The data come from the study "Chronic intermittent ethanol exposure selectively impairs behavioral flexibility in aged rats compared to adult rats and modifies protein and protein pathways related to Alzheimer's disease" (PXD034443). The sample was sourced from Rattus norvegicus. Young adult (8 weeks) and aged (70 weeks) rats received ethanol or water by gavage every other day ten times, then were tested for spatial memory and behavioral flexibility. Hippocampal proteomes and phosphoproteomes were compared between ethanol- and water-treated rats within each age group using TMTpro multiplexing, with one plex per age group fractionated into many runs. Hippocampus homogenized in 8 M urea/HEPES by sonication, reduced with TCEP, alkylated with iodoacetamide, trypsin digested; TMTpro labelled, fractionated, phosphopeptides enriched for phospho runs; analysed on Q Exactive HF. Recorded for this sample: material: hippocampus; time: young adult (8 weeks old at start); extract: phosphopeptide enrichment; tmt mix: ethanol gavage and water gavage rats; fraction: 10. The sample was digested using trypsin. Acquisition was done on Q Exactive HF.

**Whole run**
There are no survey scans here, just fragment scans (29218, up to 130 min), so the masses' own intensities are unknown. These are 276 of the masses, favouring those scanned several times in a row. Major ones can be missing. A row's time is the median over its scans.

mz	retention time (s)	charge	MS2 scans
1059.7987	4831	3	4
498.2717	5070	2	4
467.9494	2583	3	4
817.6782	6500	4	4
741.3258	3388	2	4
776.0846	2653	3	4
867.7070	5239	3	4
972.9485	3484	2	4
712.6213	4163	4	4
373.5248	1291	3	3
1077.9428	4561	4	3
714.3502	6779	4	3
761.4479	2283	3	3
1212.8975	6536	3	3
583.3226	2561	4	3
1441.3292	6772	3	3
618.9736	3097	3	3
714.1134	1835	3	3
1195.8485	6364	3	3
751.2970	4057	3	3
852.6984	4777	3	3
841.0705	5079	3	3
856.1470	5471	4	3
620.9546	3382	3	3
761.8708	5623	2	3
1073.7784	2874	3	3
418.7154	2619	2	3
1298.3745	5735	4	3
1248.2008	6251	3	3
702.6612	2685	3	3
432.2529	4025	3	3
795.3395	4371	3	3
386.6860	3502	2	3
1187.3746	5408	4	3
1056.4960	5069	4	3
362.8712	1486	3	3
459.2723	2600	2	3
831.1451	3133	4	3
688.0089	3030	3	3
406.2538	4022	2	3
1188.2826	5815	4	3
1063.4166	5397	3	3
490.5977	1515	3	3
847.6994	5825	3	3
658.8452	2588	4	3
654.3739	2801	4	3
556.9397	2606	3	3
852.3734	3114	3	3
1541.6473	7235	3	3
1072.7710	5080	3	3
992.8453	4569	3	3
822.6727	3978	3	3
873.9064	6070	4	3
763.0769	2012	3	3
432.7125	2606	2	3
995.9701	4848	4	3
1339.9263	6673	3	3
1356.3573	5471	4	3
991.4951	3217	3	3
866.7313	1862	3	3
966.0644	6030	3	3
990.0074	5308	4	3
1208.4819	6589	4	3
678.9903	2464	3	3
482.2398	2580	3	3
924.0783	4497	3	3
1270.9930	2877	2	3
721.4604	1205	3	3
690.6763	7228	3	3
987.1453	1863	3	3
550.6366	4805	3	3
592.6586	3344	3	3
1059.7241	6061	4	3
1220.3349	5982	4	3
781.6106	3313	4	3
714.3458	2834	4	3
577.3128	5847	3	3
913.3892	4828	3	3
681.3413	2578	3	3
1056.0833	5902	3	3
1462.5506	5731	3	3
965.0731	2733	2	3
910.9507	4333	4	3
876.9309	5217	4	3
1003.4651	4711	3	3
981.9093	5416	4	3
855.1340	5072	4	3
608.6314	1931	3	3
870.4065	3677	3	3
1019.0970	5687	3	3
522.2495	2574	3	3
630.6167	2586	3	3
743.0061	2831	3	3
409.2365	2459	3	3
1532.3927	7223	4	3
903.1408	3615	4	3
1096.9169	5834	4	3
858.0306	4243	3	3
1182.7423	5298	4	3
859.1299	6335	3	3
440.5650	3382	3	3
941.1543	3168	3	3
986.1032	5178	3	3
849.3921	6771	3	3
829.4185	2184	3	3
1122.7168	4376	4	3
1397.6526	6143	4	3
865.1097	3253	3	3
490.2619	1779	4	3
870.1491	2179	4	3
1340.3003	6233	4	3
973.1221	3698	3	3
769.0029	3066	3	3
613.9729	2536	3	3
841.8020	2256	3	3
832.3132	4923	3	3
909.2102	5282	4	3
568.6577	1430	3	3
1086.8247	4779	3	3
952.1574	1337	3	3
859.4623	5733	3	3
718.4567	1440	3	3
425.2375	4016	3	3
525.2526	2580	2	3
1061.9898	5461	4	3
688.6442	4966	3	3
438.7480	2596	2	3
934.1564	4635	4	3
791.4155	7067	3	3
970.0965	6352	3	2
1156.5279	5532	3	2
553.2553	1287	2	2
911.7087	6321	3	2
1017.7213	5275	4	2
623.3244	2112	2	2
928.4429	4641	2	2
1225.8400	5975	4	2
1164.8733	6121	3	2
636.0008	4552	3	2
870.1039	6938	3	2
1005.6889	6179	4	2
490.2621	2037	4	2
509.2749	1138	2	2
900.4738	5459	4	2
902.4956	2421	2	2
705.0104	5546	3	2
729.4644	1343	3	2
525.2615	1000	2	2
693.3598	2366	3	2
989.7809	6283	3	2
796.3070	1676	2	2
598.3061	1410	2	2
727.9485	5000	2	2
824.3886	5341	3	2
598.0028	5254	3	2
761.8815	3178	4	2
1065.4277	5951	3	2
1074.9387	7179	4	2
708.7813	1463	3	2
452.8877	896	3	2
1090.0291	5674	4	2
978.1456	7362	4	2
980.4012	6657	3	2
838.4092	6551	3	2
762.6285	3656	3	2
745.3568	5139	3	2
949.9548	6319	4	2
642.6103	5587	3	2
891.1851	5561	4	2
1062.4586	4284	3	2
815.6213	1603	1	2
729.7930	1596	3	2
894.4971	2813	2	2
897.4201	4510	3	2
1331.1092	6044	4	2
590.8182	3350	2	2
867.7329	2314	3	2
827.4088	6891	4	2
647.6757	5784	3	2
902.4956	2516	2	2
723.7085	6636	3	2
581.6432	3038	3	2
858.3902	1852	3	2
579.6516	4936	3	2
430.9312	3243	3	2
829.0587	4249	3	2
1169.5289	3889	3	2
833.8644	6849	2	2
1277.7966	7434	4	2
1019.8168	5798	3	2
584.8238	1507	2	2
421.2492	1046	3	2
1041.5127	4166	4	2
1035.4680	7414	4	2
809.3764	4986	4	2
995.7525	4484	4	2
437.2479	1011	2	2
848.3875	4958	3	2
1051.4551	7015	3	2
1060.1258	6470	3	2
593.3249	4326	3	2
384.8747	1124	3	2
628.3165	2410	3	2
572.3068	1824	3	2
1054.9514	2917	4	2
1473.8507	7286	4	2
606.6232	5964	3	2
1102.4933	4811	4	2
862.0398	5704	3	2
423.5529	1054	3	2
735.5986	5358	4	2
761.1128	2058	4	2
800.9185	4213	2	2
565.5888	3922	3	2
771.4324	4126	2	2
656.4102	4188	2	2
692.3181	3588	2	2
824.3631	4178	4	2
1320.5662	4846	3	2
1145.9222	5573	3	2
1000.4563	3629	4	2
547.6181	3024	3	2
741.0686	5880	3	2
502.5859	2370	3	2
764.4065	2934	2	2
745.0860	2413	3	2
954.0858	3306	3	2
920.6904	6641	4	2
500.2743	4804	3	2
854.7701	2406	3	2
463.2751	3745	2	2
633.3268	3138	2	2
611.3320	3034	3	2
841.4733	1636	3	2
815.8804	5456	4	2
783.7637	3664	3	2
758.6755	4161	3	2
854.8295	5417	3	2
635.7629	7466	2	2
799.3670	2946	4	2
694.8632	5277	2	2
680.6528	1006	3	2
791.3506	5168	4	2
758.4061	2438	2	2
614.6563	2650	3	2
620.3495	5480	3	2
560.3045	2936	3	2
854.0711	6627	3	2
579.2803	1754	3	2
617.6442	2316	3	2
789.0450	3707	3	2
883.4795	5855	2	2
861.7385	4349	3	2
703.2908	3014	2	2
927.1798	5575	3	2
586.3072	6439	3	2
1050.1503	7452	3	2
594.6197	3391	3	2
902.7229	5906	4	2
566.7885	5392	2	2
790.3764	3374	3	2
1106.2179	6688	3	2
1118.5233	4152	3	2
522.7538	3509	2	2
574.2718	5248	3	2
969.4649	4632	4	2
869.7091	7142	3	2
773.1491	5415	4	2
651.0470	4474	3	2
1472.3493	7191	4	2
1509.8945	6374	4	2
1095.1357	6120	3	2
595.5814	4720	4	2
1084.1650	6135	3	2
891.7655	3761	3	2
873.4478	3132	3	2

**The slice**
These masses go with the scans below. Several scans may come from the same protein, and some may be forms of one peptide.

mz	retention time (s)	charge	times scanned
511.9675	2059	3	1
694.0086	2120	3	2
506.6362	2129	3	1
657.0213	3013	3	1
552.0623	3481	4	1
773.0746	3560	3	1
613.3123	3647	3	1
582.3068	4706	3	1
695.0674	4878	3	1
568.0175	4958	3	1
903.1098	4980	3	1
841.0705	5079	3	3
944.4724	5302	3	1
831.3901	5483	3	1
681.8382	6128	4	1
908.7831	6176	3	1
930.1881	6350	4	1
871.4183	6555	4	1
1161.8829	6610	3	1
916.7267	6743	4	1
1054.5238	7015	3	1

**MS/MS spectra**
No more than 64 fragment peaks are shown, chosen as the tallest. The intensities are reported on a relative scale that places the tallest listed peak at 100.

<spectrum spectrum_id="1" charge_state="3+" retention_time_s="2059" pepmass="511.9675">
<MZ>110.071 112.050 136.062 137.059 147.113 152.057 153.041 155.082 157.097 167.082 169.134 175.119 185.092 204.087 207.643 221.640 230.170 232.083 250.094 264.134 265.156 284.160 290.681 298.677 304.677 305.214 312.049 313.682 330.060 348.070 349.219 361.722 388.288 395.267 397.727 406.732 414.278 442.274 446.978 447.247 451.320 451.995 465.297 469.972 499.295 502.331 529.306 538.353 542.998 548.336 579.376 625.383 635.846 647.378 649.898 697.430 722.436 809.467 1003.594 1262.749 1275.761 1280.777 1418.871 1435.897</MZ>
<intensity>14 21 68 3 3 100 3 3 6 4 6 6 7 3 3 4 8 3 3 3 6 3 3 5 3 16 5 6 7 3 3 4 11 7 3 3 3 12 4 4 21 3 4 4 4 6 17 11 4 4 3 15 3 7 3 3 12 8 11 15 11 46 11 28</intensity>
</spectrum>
Match: (+304.21)-HSPVSPSSK(+304.21)
How sure: 99%
Source protein: Ankyrin 2 (Ank2, F1M9N9)
Peak labels: y1 at 451.32, b2 at 529.31, cleaved tag at 305.21, y3 at 625.38, immonium H at 110.07, b1 at 442.27, y4 at 722.44, y2 at 538.35, y5 at 809.47, b2^2 at 265.16, b3^2 at 313.68, b1^2 at 221.64, y4^2 at 361.72, b3-H2O^2 at 304.68, int SPV at 284.16, b5^2 at 406.73, b5-H2O^2 at 397.73, a1 at 414.28

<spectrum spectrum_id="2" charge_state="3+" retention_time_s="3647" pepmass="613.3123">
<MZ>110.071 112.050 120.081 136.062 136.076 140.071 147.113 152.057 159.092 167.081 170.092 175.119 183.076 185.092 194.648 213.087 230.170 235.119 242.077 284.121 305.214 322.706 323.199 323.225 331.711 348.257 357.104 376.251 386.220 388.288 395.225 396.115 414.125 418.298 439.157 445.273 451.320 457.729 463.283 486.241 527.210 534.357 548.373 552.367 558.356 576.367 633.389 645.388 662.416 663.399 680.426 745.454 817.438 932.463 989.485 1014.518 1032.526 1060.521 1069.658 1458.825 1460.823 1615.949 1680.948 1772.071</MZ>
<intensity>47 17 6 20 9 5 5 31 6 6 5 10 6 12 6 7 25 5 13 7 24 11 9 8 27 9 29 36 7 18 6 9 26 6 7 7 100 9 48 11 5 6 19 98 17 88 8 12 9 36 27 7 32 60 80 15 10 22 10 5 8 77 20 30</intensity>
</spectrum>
Match: (+304.21)-ASLGS(+79.97)DDGAQTK(+304.21)
How sure: 99%
Source protein: Adenylate cyclase type 9 (Adcy9, M0R5U4)
Peak labels: y1 at 451.32, y2 at 552.37, b3 at 576.37, b8-H3PO4 at 989.49, b7-H3PO4 at 932.46, b2 at 463.28, b1 at 376.25, y3-NH3 at 663.40, b6-H3PO4 at 817.44, y3-H2O^2 at 331.71, y3 at 680.43, cleaved tag at 305.21, b9-H3PO4 at 1060.52, a3 at 548.37, b3-H2O at 558.36, y3-H2O at 662.42, a1 at 348.26, b4 at 633.39, b2-H2O at 445.27, y2-H2O at 534.36

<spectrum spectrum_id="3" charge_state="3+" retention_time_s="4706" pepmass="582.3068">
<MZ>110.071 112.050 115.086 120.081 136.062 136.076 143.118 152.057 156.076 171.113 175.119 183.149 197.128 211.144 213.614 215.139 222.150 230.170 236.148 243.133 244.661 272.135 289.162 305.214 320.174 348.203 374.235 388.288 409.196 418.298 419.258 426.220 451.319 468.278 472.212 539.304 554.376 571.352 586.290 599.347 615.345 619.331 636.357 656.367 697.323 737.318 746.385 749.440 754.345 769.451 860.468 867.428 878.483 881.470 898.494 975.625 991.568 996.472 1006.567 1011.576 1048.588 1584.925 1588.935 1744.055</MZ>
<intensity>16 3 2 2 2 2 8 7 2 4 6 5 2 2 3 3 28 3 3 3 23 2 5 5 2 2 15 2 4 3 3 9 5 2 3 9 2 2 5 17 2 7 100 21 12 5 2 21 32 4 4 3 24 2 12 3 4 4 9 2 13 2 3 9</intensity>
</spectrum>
Match: (+304.21)-S(+79.97)PQGLELPLHNR
How sure: 99%
Source protein: Ankyrin 2 (Ank2, F1M9N9)
Peak labels: y5 at 636.36, b4 at 754.35, y7 at 878.48, b4-H3PO4 at 656.37, y6 at 749.44, b3-H3PO4 at 599.35, immonium H at 110.07, y9 at 1048.59, b3 at 697.32, b6-H3PO4 at 898.49, y4 at 539.30, y3 at 426.22, int GL-CO at 143.12, y5-NH3 at 619.33, y1 at 175.12, cleaved tag at 305.21, int LP-CO at 183.15, b4-NH3 at 737.32, y2 at 289.16, b6 at 996.47, int GL at 171.11, y7-H2O at 860.47, b5-H3PO4 at 769.45, y3-NH3 at 409.20, y8 at 991.57, int LE at 243.13, y3^2 at 213.61, b5 at 867.43, int LE-CO at 215.14, b1 at 472.21, int PLH at 348.20, y2-NH3 at 272.14, b7-H3PO4 at 1011.58, int LP at 211.14

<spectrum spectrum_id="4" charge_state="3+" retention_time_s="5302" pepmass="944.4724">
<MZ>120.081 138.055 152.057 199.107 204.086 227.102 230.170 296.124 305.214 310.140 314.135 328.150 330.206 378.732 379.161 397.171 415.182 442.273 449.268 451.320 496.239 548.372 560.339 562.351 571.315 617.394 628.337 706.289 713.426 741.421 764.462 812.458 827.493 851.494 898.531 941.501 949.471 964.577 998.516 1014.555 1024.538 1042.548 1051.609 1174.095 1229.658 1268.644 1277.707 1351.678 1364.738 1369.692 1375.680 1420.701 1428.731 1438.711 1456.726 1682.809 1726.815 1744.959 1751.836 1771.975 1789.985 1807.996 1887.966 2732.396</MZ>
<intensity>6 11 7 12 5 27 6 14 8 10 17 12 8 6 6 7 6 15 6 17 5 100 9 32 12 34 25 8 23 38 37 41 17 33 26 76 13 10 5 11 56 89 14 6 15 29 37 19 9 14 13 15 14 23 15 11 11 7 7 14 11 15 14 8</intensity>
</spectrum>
Match: (+304.21)-HEGLAETPETSPESLSFS(+79.97)PK(+304.21)
How sure: 99%
Source protein: Ankyrin 2 (Ank2, F1M9N9)
Peak labels: y2 at 548.37, b7 at 1042.55, b6 at 941.50, b7-H2O at 1024.54, b5 at 812.46, b4 at 741.42, y9-H3PO4 at 1277.71, y4-H3PO4 at 764.46, y3-H3PO4 at 617.39, y5-H3PO4 at 851.49, b9 at 1268.64, int PE at 227.10, b3 at 628.34, a4 at 713.43, b11-H2O at 1438.71, b10-H2O at 1351.68, int SPE at 314.14, y1 at 451.32, b1 at 442.27, b11 at 1456.73, y7-H3PO4 at 1051.61, b10 at 1369.69, a11 at 1428.73, int SPE-H2O at 296.12, y9 at 1375.68, y5 at 949.47, b2 at 571.32, int ETP at 328.15, int TP at 199.11, b13 at 1682.81, a7 at 1014.56, y6-H3PO4 at 964.58, int ETP-H2O at 310.14, y10-H3PO4 at 1364.74, cleaved tag at 305.21, b14-H2O at 1751.84, int PETS at 415.18, immonium F at 120.08

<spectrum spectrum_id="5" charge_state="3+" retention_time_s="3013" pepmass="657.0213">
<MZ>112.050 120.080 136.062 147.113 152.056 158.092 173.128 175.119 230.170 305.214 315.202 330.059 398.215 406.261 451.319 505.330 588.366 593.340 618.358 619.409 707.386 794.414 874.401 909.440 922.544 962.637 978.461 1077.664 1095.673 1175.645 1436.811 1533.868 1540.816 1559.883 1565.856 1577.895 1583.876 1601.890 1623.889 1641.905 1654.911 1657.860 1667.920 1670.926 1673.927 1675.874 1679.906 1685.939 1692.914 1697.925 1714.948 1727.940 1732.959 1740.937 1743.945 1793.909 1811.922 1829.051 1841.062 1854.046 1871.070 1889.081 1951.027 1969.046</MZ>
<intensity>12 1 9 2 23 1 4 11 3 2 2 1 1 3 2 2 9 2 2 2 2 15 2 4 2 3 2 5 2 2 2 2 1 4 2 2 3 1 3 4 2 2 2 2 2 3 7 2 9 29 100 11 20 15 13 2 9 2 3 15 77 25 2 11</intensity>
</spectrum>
Match: (+304.21)-RK(+304.21)S(+79.97)DSNASFLR
How sure: 90%
Source protein: a variant or close relative of Ankyrin 2 (Ank2, F1M9N9)
Peak labels: y7 at 794.41, y1 at 175.12, p at 1969.05, b4-H3PO4 at 1077.66, y8 at 909.44, b3-H3PO4 at 962.64, b9-H3PO4 at 1583.88, b8-H3PO4 at 1436.81, y9-H3PO4 at 978.46, cleaved tag at 305.21, y6 at 707.39, y5 at 593.34, b4 at 1175.65, immonium F at 120.08, y1-NH3 at 158.09

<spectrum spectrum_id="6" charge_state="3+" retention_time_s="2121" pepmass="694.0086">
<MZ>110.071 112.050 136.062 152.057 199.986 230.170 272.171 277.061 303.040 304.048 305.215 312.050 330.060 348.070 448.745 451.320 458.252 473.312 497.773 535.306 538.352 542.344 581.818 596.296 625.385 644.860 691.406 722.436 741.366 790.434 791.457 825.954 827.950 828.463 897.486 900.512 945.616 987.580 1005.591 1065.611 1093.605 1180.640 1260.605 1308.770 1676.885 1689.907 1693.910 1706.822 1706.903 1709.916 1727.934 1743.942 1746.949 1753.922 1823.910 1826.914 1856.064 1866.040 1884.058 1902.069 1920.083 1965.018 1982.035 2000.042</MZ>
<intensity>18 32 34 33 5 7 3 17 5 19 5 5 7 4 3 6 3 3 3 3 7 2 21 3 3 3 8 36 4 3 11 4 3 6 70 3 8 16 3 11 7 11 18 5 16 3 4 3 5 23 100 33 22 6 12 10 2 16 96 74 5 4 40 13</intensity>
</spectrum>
Compared with scan 1, this peptide measures about 546.12 Da heavier. The peaks in common include scan 1's y1, y2, y3 and y4.
Match: (+304.21)-TERHS(+79.97)PVS(+79.97)PSSK(+304.21)
How sure: 99%
Source protein: Ankyrin 2 (Ank2, F1M9N9)
Peak labels: b5-H3PO4 at 897.49, y4 at 722.44, b8-H3PO4 at 1260.61, immonium H at 110.07, y7-H3PO4 at 987.58, y5-H3PO4 at 791.46, b3 at 691.41, y2 at 538.35, b7-H3PO4 at 1093.61, y1 at 451.32, b4 at 828.46, cleaved tag at 305.22, b7^2 at 596.30, y3 at 625.39, b2 at 535.31, b6-H3PO4^2 at 497.77

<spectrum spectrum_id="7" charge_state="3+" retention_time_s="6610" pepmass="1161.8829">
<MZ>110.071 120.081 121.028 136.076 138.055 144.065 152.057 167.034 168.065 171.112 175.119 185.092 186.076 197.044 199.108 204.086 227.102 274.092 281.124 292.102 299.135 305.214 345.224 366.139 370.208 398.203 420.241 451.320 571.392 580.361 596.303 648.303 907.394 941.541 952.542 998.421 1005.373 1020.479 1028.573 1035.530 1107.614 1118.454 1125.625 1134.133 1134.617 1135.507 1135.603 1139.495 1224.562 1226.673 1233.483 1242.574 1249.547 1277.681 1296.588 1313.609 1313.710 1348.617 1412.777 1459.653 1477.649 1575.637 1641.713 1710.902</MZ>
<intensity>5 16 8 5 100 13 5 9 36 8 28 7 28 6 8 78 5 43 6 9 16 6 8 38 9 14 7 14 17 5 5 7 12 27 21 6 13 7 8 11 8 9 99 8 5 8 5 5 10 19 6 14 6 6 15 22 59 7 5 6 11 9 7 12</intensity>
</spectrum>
Match: (+304.21)-DTS(+79.97)SN(+0.98)DINGGVEPTPSNVSTPSPSADLLGLR with an M+1 precursor
How sure: 90%
Source protein: AP-2 complex subunit alpha (Ap2a1, A0A8I6A4J2)
Peak labels: y11 at 1125.63, y13 at 1313.71, y1 at 175.12, y9 at 941.54, y12 at 1226.67, y5 at 571.39, int PSN at 299.14, int PSNV at 398.20, b6 at 1005.37, y17 at 1710.90, b6-H3PO4 at 907.39, b7 at 1118.45, y11-H2O at 1107.61, y3 at 345.22, y10 at 1028.57, b1 at 420.24, b7-H3PO4 at 1020.48, cleaved tag at 305.21, int PSN-H2O at 281.12, y14 at 1412.78, int PTPSNV at 596.30

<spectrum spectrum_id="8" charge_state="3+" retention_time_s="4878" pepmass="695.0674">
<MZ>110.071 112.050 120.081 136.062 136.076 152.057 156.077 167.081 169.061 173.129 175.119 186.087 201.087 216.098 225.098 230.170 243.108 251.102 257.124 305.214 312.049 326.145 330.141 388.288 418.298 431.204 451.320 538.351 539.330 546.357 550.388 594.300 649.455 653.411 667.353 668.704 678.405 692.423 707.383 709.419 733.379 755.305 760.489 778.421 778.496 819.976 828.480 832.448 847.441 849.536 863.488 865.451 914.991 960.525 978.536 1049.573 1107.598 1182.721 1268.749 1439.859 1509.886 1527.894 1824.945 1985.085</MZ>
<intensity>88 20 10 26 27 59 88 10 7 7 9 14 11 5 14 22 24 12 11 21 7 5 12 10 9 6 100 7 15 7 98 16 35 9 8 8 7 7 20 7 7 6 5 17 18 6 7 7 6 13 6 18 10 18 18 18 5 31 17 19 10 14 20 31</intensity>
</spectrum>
Match: GNTALHIASLAGQAEVVK(+304.21)
How sure: 95%
Source protein: Ankyrin 2 (Ank2, F1M9N9)
Peak labels: y1 at 451.32, y2 at 550.39, immonium H at 110.07, y3 at 649.46, cleaved tag at 305.21, b7 at 707.38, b10-H2O at 960.53, y4 at 778.50, b9 at 865.45, b10 at 978.54, b11 at 1049.57, b8 at 778.42, b6 at 594.30, int GQ at 186.09, y5 at 849.54, int AGQ at 257.12, int AE at 201.09, b9-H2O at 847.44, b4-H2O at 326.15, int NT at 216.10, y4-H2O at 760.49

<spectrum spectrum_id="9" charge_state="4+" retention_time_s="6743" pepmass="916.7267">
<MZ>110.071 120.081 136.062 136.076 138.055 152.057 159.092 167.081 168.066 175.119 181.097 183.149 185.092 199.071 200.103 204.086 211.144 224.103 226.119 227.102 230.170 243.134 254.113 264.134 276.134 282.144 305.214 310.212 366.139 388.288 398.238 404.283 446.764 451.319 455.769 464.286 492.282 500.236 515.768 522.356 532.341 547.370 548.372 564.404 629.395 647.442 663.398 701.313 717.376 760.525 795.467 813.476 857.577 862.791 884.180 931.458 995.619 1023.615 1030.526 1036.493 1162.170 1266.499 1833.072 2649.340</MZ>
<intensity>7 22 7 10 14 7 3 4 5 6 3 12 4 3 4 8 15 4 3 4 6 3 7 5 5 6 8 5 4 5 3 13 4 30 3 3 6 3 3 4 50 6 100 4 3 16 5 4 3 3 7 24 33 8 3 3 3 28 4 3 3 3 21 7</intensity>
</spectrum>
Match: (+304.21)-VQPPSPLPSSIDSNSS(+79.97)PEEAQFQPIVPK(+304.21)
How sure: 45%
Also possible: (+304.21)-VQPPSPLPS(+79.97)SIDSNSSPEEAQFQPIVPK(+304.21) 10%; (+304.21)-VQPPSPLPSS(+79.97)IDSNSSPEEAQFQPIVPK(+304.21) 10%; (+304.21)-VQPPSPLPSSIDSNS(+79.97)SPEEAQFQPIVPK(+304.21) 10%
The site of the modification is ambiguous.
Source protein: Ankyrin 2 (Ank2, F1M9N9), if the peptide is right
Peak labels, taking the likeliest candidate: y2 at 548.37, b2 at 532.34, y5 at 857.58, y1 at 451.32, b7 at 1023.62, b5 at 813.48, immonium F at 120.08, y3 at 647.44, int PL at 211.14, b1 at 404.28, int PL-CO at 183.15, cleaved tag at 305.21, b5-H2O at 795.47, int PPS at 282.14, int PPSPL at 492.28, int QF at 276.13, int PPS-H2O at 264.13, int PIV at 310.21, int PE at 227.10, int PS-H2O at 167.08, int PS at 185.09, int AQ at 200.10, int QP at 226.12, a7 at 995.62, int PSSID at 500.24, y4 at 760.53, b3 at 629.40

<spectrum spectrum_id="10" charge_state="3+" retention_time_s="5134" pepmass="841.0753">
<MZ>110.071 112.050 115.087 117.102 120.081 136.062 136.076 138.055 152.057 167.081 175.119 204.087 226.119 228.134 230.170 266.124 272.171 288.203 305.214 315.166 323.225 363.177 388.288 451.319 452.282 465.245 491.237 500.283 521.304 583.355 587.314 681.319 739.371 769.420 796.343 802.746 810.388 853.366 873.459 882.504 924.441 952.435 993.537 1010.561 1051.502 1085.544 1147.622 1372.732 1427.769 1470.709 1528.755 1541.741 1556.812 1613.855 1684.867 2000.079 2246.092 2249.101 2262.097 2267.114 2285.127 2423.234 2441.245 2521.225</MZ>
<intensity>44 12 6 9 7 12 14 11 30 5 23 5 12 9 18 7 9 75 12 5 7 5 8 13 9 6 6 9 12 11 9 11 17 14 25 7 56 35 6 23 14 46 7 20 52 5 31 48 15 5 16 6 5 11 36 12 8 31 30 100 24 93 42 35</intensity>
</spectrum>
Match: (+304.21)-C(+57.02)TDN(+0.98)GVVPQHQLS(+79.97)ISPDIR
How sure: 90%
Source protein: Adenylate cyclase type 9 (Adcy9, M0R5U4)
Peak labels: y2 at 288.20, b7 at 1051.50, y12-H3PO4 at 1372.73, b6 at 952.44, immonium H at 110.07, b5 at 853.37, b18-H3PO4 at 2249.10, y10-H3PO4 at 1147.62, b4 at 796.34, y1 at 175.12, y8-H3PO4 at 882.50, y9-H3PO4 at 1010.56, y7-H3PO4 at 769.42, a6 at 924.44, cleaved tag at 305.21, b3 at 681.32, y4 at 500.28, y5 at 587.31, int PQHQ at 491.24, b1 at 465.25, b11 at 1541.74, int PQH at 363.18, y12 at 1470.71

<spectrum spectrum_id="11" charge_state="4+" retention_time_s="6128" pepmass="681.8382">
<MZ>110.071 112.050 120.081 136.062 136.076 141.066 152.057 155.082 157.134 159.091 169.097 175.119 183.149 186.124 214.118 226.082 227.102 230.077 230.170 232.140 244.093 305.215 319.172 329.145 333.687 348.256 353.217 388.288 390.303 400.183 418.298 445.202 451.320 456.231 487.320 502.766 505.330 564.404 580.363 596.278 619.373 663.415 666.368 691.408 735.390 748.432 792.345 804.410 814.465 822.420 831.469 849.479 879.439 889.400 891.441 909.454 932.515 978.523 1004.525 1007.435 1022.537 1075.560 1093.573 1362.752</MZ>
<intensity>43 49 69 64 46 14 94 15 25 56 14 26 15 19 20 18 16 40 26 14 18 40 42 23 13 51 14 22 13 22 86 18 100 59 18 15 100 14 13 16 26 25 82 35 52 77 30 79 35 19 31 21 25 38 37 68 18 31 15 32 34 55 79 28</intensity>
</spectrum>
Match: (+304.21)-LSWGTENLDNVALSSS(+79.97)PIHSGR
How sure: 98%
Source protein: Ankyrin 2 (Ank2, F1M9N9)
Peak labels: b2 at 505.33, b1 at 418.30, y6 at 666.37, y11-H3PO4 at 1093.57, b4 at 748.43, y9-H3PO4 at 909.45, y4 at 456.23, immonium W at 159.09, y7-H3PO4 at 735.39, immonium H at 110.07, y3 at 319.17, int DN at 230.08, cleaved tag at 305.22, b3 at 691.41, y10-H3PO4 at 1022.54, y9 at 1007.44, b6 at 978.52, b5-H2O at 831.47, y1 at 175.12, a3 at 663.42, int DNV at 329.15, int DNVA at 400.18, b5 at 849.48, int NV at 214.12, int NV-CO at 186.12, y8-H3PO4 at 822.42, b2-H2O at 487.32, int EN-H2O at 226.08, int EN at 244.09, y11^2 at 596.28, y2 at 232.14, a1 at 390.30, y6^2 at 333.69

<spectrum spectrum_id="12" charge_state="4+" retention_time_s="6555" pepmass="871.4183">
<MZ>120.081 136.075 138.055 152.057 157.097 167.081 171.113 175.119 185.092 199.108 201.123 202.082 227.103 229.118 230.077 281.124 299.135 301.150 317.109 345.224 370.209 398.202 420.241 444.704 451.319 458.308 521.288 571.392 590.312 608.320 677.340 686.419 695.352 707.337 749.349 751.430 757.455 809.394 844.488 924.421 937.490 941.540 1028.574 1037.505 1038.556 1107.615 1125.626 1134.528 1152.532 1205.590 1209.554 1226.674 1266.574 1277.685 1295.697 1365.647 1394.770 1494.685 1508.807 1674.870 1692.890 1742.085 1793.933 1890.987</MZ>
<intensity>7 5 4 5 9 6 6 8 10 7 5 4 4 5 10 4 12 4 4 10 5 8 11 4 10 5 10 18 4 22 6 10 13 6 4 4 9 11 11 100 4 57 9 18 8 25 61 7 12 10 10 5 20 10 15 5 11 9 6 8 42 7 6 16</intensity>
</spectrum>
Match: (+304.21)-DTSSNDIN(+0.98)GGVEPTPSNVS(+79.97)TPSPSADLLGLR
How sure: 90%
Source protein: AP-2 complex subunit alpha (Ap2a1, A0A8I6A4J2)
Peak labels: b6 at 924.42, y11 at 1125.63, y9 at 941.54, y17-H3PO4 at 1692.89, y11-H2O at 1107.62, b3 at 608.32, b10 at 1266.57, b7 at 1037.51, y5 at 571.39, y19-H3PO4 at 1890.99, y13-H3PO4 at 1295.70, b4 at 695.35, int PSN at 299.14, b8 at 1152.53, y8 at 844.49, y14-H3PO4 at 1394.77, b5 at 809.39, b1 at 420.24, b2 at 521.29, b9 at 1209.55, y6 at 686.42, int ND at 230.08, int PS at 185.09, y3 at 345.22, int GV at 157.10, b12 at 1494.69, y7 at 757.46, y10 at 1028.57, int PSNV at 398.20, y1 at 175.12, int PT at 199.11, b8-H2O at 1134.53, int LG at 171.11, y15-H3PO4 at 1508.81, y18-H3PO4 at 1793.93, b4-H2O at 677.34, int PS-H2O at 167.08, int DI at 229.12, y12 at 1226.67, int DI-CO at 201.12, b11 at 1365.65, y4 at 458.31, int SND at 317.11, int SNV at 301.15, int EP at 227.10, int SN at 202.08, b3-H2O at 590.31, int PSN-H2O at 281.12

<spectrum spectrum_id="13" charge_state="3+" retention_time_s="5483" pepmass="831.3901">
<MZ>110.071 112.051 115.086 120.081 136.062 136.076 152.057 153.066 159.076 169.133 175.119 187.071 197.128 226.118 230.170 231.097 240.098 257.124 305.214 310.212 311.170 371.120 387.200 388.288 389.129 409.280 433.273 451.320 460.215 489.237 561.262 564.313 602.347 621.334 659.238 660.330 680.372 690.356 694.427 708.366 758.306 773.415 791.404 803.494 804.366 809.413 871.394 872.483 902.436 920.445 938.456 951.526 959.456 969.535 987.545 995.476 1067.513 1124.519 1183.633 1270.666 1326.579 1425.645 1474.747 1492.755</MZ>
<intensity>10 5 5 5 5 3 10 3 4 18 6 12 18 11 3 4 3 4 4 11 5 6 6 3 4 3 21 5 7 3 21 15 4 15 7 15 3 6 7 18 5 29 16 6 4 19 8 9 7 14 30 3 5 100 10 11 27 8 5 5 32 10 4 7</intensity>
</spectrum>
Match: (+304.21)-QMGSTEGESDVPVLVTSES(+79.97)R
How sure: 50%
Also possible: (+304.21)-QMGSTEGESDVPVLVTS(+79.97)ESR 50%
The site of the modification is ambiguous.
Source protein: Ankyrin 2 (Ank2, F1M9N9)
Peak labels, taking the likeliest candidate: y9-H3PO4 at 969.54, b10 at 1326.58, b6 at 938.46, y7-H3PO4 at 773.42, y9 at 1067.51, b1 at 433.27, y5-H3PO4 at 561.26, b5 at 809.41, int VP-CO at 169.13, int VP at 197.13, b4 at 708.37, b5-H2O at 791.40, b2 at 564.31, b3 at 621.33, y6-H3PO4 at 660.33, b6-H2O at 920.45, int EG at 187.07, b7 at 995.48, int PVL at 310.21, b11 at 1425.65, y8-H3PO4 at 872.48, b8 at 1124.52, y7 at 871.39, y5 at 659.24, y4-H3PO4 at 460.22, y1 at 175.12, b4-H2O at 690.36, y11-H3PO4 at 1183.63, y12-H3PO4 at 1270.67, y6 at 758.31, int EG-CO at 159.08, int TE at 231.10, cleaved tag at 305.21, int GESD at 389.13, int VPVL at 409.28, a4 at 680.37

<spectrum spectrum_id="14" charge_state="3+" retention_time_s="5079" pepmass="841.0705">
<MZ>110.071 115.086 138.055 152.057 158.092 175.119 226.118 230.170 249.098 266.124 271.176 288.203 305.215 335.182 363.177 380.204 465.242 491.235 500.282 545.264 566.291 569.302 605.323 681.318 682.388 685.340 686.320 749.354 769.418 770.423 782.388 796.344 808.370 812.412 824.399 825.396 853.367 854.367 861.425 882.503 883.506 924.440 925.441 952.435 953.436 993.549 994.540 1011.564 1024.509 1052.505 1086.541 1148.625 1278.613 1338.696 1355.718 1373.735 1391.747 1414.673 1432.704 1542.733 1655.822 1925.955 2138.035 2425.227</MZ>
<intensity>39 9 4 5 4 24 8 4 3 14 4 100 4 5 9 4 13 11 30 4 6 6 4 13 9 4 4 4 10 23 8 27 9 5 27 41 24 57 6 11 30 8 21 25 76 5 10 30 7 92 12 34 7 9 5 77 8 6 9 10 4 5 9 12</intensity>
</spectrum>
Same precursor as scan 10. A modification may sit on another residue here, which would move the fragments between the two sites. The peaks in common include that scan's b1, b3, b4, b5, b6, y1, y2 and y4.
Match: (+304.21)-C(+57.02)TDN(+0.98)GVVPQHQLSIS(+79.97)PDIR
How sure: 90%
Source protein: Adenylate cyclase type 9 (Adcy9, M0R5U4)
Peak labels: y2 at 288.20, immonium H at 110.07, y4 at 500.28, b4 at 796.34, b6 at 952.44, b5 at 853.37, y1 at 175.12, b1 at 465.24, b3 at 681.32, int PQHQ at 491.24, y8-H3PO4 at 882.50, y7-H3PO4 at 769.42, int PQH at 363.18, y6-H3PO4 at 682.39, a6 at 924.44, b2 at 566.29, y5-H3PO4 at 569.30, y2-NH3 at 271.18, y1-NH3 at 158.09, cleaved tag at 305.22

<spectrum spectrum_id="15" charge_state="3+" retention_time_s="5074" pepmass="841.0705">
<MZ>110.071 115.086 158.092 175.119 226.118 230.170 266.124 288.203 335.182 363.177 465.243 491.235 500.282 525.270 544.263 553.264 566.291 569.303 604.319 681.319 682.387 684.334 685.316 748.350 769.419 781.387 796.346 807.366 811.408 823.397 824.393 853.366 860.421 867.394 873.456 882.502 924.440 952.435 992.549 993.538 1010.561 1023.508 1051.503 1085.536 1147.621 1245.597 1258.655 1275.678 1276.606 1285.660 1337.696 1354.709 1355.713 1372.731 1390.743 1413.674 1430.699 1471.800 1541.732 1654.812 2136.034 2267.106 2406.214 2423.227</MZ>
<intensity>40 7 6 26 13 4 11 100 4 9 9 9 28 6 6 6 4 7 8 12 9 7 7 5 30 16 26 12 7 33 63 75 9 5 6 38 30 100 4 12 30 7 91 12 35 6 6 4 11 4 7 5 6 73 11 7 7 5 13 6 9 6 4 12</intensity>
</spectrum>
Match: (+304.21)-C(+57.02)TDNGVVPQHQLSIS(+79.97)PDIR with an M+1 precursor
How sure: 40%
Source protein: Adenylate cyclase type 9 (Adcy9, M0R5U4), if the peptide is right
Peak labels: y2 at 288.20, y12-H3PO4 at 1372.73, immonium H at 110.07, y8-H3PO4 at 882.50, y10-H3PO4 at 1147.62, y9-H3PO4 at 1010.56, y7-H3PO4 at 769.42, y4 at 500.28, y1 at 175.12, b3 at 681.32, b1 at 465.24, int PQHQ at 491.24, y6-H3PO4 at 682.39, int PQH at 363.18, int PQHQL at 604.32, y5-H3PO4 at 569.30, y10 at 1245.60, y1-NH3 at 158.09, y7 at 867.39, y13-H3PO4 at 1471.80, b2 at 566.29, y11-H3PO4 at 1275.68

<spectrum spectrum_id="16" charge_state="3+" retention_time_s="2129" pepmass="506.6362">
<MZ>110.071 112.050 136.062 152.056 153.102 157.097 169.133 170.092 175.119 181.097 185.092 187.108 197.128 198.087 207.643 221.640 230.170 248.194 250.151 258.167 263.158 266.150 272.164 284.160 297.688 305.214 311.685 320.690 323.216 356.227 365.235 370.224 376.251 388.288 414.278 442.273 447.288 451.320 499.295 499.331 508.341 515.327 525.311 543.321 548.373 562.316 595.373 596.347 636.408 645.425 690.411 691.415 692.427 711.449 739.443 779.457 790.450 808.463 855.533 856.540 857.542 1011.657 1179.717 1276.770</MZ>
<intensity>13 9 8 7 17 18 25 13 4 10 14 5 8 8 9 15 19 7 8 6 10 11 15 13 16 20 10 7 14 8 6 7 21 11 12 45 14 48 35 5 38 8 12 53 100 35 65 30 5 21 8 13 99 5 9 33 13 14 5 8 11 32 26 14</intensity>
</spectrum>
Match: (+304.21)-HTPVSPSGK(+304.21)
How sure: 99%
Source protein: Ankyrin 2 (Ank2, F1M9N9)
Peak labels: y4 at 692.43, y3 at 595.37, b2 at 543.32, y1 at 451.32, b1 at 442.27, y2 at 508.34, y5 at 779.46, int PV-CO at 169.13, cleaved tag at 305.21, int SP-CO at 157.10, b2^2 at 272.16, b1^2 at 221.64, int SP at 185.09, b5-H2O at 808.46, int PVS at 284.16, immonium H at 110.07, a1 at 414.28, b2-H2O at 525.31, int PVS-H2O at 266.15, b3-H2O^2 at 311.69, b2-H2O^2 at 263.16, b4 at 739.44, int PV at 197.13, a2 at 515.33, b4^2 at 370.22, b3^2 at 320.69, a4 at 711.45, int VS at 187.11

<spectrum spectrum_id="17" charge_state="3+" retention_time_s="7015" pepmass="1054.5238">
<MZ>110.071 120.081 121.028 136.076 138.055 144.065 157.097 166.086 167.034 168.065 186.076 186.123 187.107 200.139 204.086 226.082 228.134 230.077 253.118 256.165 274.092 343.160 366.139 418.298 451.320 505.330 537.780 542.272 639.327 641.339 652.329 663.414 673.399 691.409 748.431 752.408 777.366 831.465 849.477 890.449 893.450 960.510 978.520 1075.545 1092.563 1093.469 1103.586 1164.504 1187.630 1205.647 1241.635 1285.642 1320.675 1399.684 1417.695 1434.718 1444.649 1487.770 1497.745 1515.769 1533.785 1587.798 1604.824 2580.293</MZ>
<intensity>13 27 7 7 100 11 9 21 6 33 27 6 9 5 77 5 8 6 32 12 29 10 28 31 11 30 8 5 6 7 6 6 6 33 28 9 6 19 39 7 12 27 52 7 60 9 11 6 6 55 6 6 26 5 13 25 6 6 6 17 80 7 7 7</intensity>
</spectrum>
Match: (+304.21)-LSWGTENLDNVALSSS(+79.97)PIHSGFLVSF
How sure: 75%
Also possible: (+304.21)-LSWGTENLDNVALS(+79.97)SSPIHSGFLVSF 15%; (+304.21)-LSWGTENLDNVALSS(+79.97)SPIHSGFLVSF 10%
The site of the modification is ambiguous.
Source protein: a variant or close relative of Ankyrin 2 (Ank2, F1M9N9)
Peak labels, taking the likeliest candidate: b11 at 1533.79, b7 at 1092.56, b8 at 1205.65, b6 at 978.52, b5 at 849.48, b3 at 691.41, y2 at 253.12, b1 at 418.30, b2 at 505.33, b4 at 748.43, immonium F at 120.08, b6-H2O at 960.51, b9 at 1320.68, b10 at 1434.72, y1 at 166.09, b5-H2O at 831.47, b11-H2O at 1515.77, immonium H at 110.07, b10-NH3 at 1417.70, y8 at 893.45, y10 at 1103.59, int NLD at 343.16, int VS at 187.11, int NL at 228.13, b12-NH3 at 1587.80, b12 at 1604.82, b7-NH3 at 1075.55, y13 at 1444.65, int DN at 230.08, b3-H2O at 673.40, int PIHSGF at 639.33, b8-H2O at 1187.63, a3 at 663.41, int NL-CO at 200.14

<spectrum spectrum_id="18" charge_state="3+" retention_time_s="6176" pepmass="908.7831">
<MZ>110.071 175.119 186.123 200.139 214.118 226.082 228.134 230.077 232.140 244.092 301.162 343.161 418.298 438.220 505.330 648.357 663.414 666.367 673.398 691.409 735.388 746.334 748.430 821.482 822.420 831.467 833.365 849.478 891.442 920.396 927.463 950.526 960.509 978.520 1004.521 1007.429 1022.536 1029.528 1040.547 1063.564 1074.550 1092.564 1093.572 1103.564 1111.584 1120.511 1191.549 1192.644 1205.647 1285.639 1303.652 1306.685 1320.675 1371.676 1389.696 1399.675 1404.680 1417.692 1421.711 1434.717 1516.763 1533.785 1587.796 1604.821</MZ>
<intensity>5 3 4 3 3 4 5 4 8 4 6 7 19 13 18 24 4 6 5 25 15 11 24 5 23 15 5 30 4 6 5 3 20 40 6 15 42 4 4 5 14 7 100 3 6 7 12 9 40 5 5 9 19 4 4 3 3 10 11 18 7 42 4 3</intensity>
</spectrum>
Same neutral mass as scan 11, at another charge. A modification may sit on another residue here, which would move the fragments between the two sites. Recurring here: that scan's b2, b3, b4, b5, b6, y1, y2 and y9.
Match: (+304.21)-LSWGTENLDNVALSSSPIHS(+79.97)GR
How sure: 99%
Source protein: Ankyrin 2 (Ank2, F1M9N9)
Peak labels: y11-H3PO4 at 1093.57, y10-H3PO4 at 1022.54, b11 at 1533.79, b6 at 978.52, b8 at 1205.65, b5 at 849.48, b3 at 691.41, y6-H3PO4 at 648.36, b4 at 748.43, y8-H3PO4 at 822.42, b6-H2O at 960.51, b9 at 1320.68, b1 at 418.30, b2 at 505.33, b10 at 1434.72, b5-H2O at 831.47, y9 at 1007.43, y7-H3PO4 at 735.39, b7-H2O at 1074.55, y4-H3PO4 at 438.22, y11 at 1191.55, y14-H3PO4 at 1421.71, y6 at 746.33, b10-NH3 at 1417.69, y13-H3PO4 at 1306.69, y12-H3PO4 at 1192.64, y2 at 232.14, b11-NH3 at 1516.76, b7 at 1092.56, y10 at 1120.51, int NLD at 343.16, y3-H3PO4 at 301.16, y8 at 920.40, b3-H2O at 673.40, immonium H at 110.07, int NL at 228.13, b9-NH3 at 1303.65, y7 at 833.37, a5 at 821.48, a3 at 663.41, int EN at 244.09, b12-NH3 at 1587.80, int DN at 230.08, int EN-H2O at 226.08, int NV-CO at 186.12, int NV at 214.12, b12 at 1604.82, a6 at 950.53, int NL-CO at 200.14, y1 at 175.12

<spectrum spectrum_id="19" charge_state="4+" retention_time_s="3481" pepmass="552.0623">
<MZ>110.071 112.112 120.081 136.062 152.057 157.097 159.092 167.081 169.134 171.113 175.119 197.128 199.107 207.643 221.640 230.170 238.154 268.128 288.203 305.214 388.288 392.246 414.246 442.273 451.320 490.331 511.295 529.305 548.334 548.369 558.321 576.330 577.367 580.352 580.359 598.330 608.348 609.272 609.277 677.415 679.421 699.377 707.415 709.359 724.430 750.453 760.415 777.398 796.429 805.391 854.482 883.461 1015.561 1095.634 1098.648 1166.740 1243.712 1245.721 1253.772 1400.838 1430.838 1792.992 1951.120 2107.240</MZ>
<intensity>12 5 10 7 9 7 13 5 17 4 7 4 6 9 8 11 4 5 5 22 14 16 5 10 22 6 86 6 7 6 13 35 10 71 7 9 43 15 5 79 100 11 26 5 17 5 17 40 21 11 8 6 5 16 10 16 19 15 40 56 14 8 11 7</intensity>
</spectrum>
Match: (+304.21)-HS(+79.97)PVFSGK(+304.21)PEK(+304.21)
How sure: 99%
Source protein: Ankyrin 2 (Ank2, F1M9N9)
Peak labels: b2-H3PO4 at 511.30, y3 at 677.42, y7 at 1400.84, b3-H3PO4 at 608.35, y6 at 1253.77, a4 at 777.40, b4-H3PO4 at 707.42, y1 at 451.32, cleaved tag at 305.21, int FSGK(+304.21) at 724.43, int PV-CO at 169.13, y5 at 1166.74, b2 at 609.27, b8-H3PO4 at 1430.84, immonium H at 110.07, b4 at 805.39, b1 at 442.27, immonium F at 120.08, int SGK(+304.21) at 577.37, b5-H3PO4 at 854.48, b1^2 at 221.64, y2 at 580.36, int GK(+304.21) at 490.33, y8^2 at 750.45, int PV at 197.13

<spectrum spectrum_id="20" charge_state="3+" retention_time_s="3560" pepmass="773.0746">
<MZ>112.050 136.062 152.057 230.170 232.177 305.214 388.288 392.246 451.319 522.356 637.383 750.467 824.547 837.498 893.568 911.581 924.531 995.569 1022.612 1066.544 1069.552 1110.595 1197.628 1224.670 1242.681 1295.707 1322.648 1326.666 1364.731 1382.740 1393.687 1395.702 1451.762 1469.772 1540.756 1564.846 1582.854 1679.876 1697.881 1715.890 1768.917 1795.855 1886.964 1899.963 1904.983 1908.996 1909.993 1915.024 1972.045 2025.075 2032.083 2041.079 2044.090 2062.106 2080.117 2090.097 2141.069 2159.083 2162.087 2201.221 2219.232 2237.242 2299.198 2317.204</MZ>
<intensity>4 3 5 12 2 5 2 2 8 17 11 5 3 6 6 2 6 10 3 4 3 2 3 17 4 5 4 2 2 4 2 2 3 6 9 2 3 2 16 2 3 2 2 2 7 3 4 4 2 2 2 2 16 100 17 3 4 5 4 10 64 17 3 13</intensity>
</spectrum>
Match: (+304.21)-SK(+304.21)S(+79.97)ESDASSLDAK(+304.21)
How sure: 95%
Source protein: Ankyrin 2 (Ank2, F1M9N9)
Peak labels: y2 at 522.36, b6-H3PO4 at 1224.67, b11-H3PO4 at 1697.88, p at 2317.20, y3 at 637.38, y7 at 995.57, y1 at 451.32, b3-H3PO4 at 893.57, y5 at 837.50, b9-H3PO4 at 1469.77, y6 at 924.53, cleaved tag at 305.21, b7-H3PO4 at 1295.71, y4 at 750.47, b6 at 1322.65, b8-H3PO4 at 1382.74, b2 at 824.55, y9 at 1197.63, b10-H3PO4 at 1582.85, b12-H3PO4 at 1768.92, b4-H3PO4 at 1022.61, b1 at 392.25, y8 at 1110.60, y11-H3PO4 at 1395.70, y10 at 1326.67, b11 at 1795.86, b7 at 1393.69

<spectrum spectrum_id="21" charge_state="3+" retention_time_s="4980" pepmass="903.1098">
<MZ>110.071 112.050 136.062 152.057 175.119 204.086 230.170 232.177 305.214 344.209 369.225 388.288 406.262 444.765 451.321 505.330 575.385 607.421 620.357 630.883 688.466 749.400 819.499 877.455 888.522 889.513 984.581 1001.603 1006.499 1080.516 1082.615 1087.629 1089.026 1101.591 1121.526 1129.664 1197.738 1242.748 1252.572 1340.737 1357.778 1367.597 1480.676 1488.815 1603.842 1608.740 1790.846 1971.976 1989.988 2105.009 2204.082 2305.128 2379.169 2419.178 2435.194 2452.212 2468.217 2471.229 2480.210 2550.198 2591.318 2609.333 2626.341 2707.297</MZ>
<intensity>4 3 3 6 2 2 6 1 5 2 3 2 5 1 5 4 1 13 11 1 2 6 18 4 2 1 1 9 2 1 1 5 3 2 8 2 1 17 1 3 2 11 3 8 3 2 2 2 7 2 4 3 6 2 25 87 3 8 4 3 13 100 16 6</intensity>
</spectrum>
Match: (+304.21)-TVDEQEDMDLQIS(+79.97)PDRK(+304.21)
How sure: 99%
Source protein: Ankyrin 2 (Ank2, F1M9N9)
Peak labels: y4 at 819.50, y8-H3PO4 at 1242.75, y2 at 607.42, b9 at 1367.60, b3 at 620.36, y6-H3PO4 at 1001.60, b7 at 1121.53, y10-H3PO4 at 1488.82, y14-H3PO4 at 1989.99, p at 2707.30, b4 at 749.40, y1 at 451.32, b1 at 406.26, cleaved tag at 305.21, b5 at 877.46, y16-H3PO4 at 2204.08, b2 at 505.33, y11-H3PO4 at 1603.84, b10 at 1480.68, y5-H3PO4 at 888.52, y15-H3PO4 at 2105.01, b11 at 1608.74, y9-H3PO4 at 1357.78, y7-H3PO4 at 1129.66, b6 at 1006.50, b13-H3PO4 at 1790.85, b8 at 1252.57, y5-H3PO4^2 at 444.77

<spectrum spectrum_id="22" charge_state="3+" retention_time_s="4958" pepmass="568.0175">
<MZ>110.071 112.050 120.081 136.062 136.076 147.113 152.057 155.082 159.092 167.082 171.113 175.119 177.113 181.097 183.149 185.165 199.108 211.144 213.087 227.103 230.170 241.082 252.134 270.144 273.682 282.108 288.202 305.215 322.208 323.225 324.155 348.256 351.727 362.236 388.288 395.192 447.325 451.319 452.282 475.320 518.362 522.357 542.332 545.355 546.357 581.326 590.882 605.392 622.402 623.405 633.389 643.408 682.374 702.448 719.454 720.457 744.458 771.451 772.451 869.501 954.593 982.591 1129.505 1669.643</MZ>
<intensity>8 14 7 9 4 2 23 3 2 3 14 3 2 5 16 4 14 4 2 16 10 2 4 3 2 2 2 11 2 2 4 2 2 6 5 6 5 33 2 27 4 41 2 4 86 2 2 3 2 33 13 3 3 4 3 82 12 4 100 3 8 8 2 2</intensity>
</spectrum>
Match: (+304.21)-GLAPEPLPTAK(+304.21)
How sure: 99%
Source protein: Ankyrin 2 (Ank2, F1M9N9)
Peak labels: b5 at 772.45, b3 at 546.36, y4 at 720.46, y2 at 522.36, y1 at 451.32, y3 at 623.41, b2 at 475.32, int PL-CO at 183.15, int PE at 227.10, int PT at 199.11, int PT-CO at 171.11, a5 at 744.46, cleaved tag at 305.22, b7 at 982.59, a7 at 954.59, int APEP at 395.19, b1 at 362.24, a2 at 447.33, int PT-H2O at 181.10, int PTA-H2O at 252.13, a3 at 518.36, int PL at 211.14, int PEP at 324.16, y4-H2O at 702.45, y3-H2O at 605.39, b6 at 869.50, b4 at 643.41, int PTA at 270.14, y4-H2O^2 at 351.73

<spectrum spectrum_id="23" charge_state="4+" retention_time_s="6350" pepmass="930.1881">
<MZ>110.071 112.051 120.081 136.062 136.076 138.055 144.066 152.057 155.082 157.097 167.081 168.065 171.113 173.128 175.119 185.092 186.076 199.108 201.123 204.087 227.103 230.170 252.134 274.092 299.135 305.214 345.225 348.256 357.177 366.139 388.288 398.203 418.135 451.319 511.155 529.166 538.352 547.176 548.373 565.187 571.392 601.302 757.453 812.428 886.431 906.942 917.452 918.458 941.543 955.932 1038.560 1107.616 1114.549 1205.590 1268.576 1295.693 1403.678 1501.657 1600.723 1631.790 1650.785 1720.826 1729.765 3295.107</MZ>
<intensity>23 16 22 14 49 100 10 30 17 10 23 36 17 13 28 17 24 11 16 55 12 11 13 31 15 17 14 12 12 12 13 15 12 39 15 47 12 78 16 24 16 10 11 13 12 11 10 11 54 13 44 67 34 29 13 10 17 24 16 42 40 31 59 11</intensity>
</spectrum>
Match: (+304.21)-RDTSS(+79.97)NDINGGVEPTPSNVSTPS(+79.97)PSADLLGLR
How sure: 35%
Also possible: (+304.21)-RDTS(+79.97)SNDINGGVEPTPSNVSTPS(+79.97)PSADLLGLR 35%; (+304.21)-RDT(+79.97)SSNDINGGVEPTPSNVSTPS(+79.97)PSADLLGLR 15%
The site of the modification is ambiguous.
Source protein: AP-2 complex subunit alpha (Ap2a1, A0A8I6A4J2)
Peak labels, taking the likeliest candidate: y11-H3PO4 at 1107.62, b13 at 1729.77, y9 at 941.54, b13-H3PO4 at 1631.79, y11 at 1205.59, y1 at 175.12, b11 at 1501.66, b11-H3PO4 at 1403.68, cleaved tag at 305.21, y5 at 571.39, b12 at 1600.72, int PSNV at 398.20, int PSN at 299.14, y3 at 345.23, b15-NH3^2 at 955.93, y7 at 757.45, y13-H3PO4 at 1295.69

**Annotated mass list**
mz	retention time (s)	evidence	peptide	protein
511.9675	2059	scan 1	(+304.21)-HSPVSPSSK(+304.21)	Ank2
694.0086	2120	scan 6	(+304.21)-TERHS(+79.97)PVS(+79.97)PSSK(+304.21)	Ank2
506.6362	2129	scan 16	(+304.21)-HTPVSPSGK(+304.21)	Ank2
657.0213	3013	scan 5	(+304.21)-RK(+304.21)S(+79.97)DSNASFLR	a variant or close relative of Ank2
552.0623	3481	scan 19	(+304.21)-HS(+79.97)PVFSGK(+304.21)PEK(+304.21)	Ank2
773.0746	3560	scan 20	(+304.21)-SK(+304.21)S(+79.97)ESDASSLDAK(+304.21)	Ank2
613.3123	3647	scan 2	(+304.21)-ASLGS(+79.97)DDGAQTK(+304.21)	Adcy9
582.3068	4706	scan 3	(+304.21)-S(+79.97)PQGLELPLHNR	Ank2
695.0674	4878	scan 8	GNTALHIASLAGQAEVVK(+304.21)	Ank2
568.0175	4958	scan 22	(+304.21)-GLAPEPLPTAK(+304.21)	Ank2
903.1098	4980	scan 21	(+304.21)-TVDEQEDMDLQIS(+79.97)PDRK(+304.21)	Ank2
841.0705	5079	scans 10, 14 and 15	(+304.21)-C(+57.02)TDN(+0.98)GVVPQHQLS(+79.97)ISPDIR	Adcy9
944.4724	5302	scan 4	(+304.21)-HEGLAETPETSPESLSFS(+79.97)PK(+304.21)	Ank2
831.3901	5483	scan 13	(+304.21)-QMGSTEGESDVPVLVTSES(+79.97)R (site uncertain)	Ank2
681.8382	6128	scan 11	(+304.21)-LSWGTENLDNVALSSS(+79.97)PIHSGR	Ank2
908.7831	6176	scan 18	(+304.21)-LSWGTENLDNVALSSSPIHS(+79.97)GR	Ank2
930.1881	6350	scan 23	(+304.21)-RDTSS(+79.97)NDINGGVEPTPSNVSTPS(+79.97)PSADLLGLR (site uncertain)	Ap2a1
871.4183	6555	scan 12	(+304.21)-DTSSNDIN(+0.98)GGVEPTPSNVS(+79.97)TPSPSADLLGLR	Ap2a1
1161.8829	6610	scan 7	(+304.21)-DTS(+79.97)SN(+0.98)DINGGVEPTPSNVSTPSPSADLLGLR with an M+1 precursor	Ap2a1
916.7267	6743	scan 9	(+304.21)-VQPPSPLPSSIDSNSS(+79.97)PEEAQFQPIVPK(+304.21) (only a guess)	Ank2, if the peptide is right
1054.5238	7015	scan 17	(+304.21)-LSWGTENLDNVALSSS(+79.97)PIHSGFLVSF (site uncertain)	a variant or close relative of Ank2

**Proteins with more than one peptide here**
- Scans 1, 3, 4, 5, 6, 8, 11, 13, 16, 17, 18, 19, 20, 21 and 22: 14 peptides of Ankyrin 2 (Ank2, F1M9N9) or of its close relatives. Scan 9 may belong here too.
- Scans 2, 10 and 14: 2 peptides of Adenylate cyclase type 9 (Adcy9, M0R5U4). These scans cover residues 1265-1283 and 1311-1322 of its 1373 residues. Scan 15 may belong here too.
- Scans 7, 12 and 23: 2 peptides of AP-2 complex subunit alpha (Ap2a1, A0A8I6A4J2). These scans cover residues 668-699 of its 1017 residues.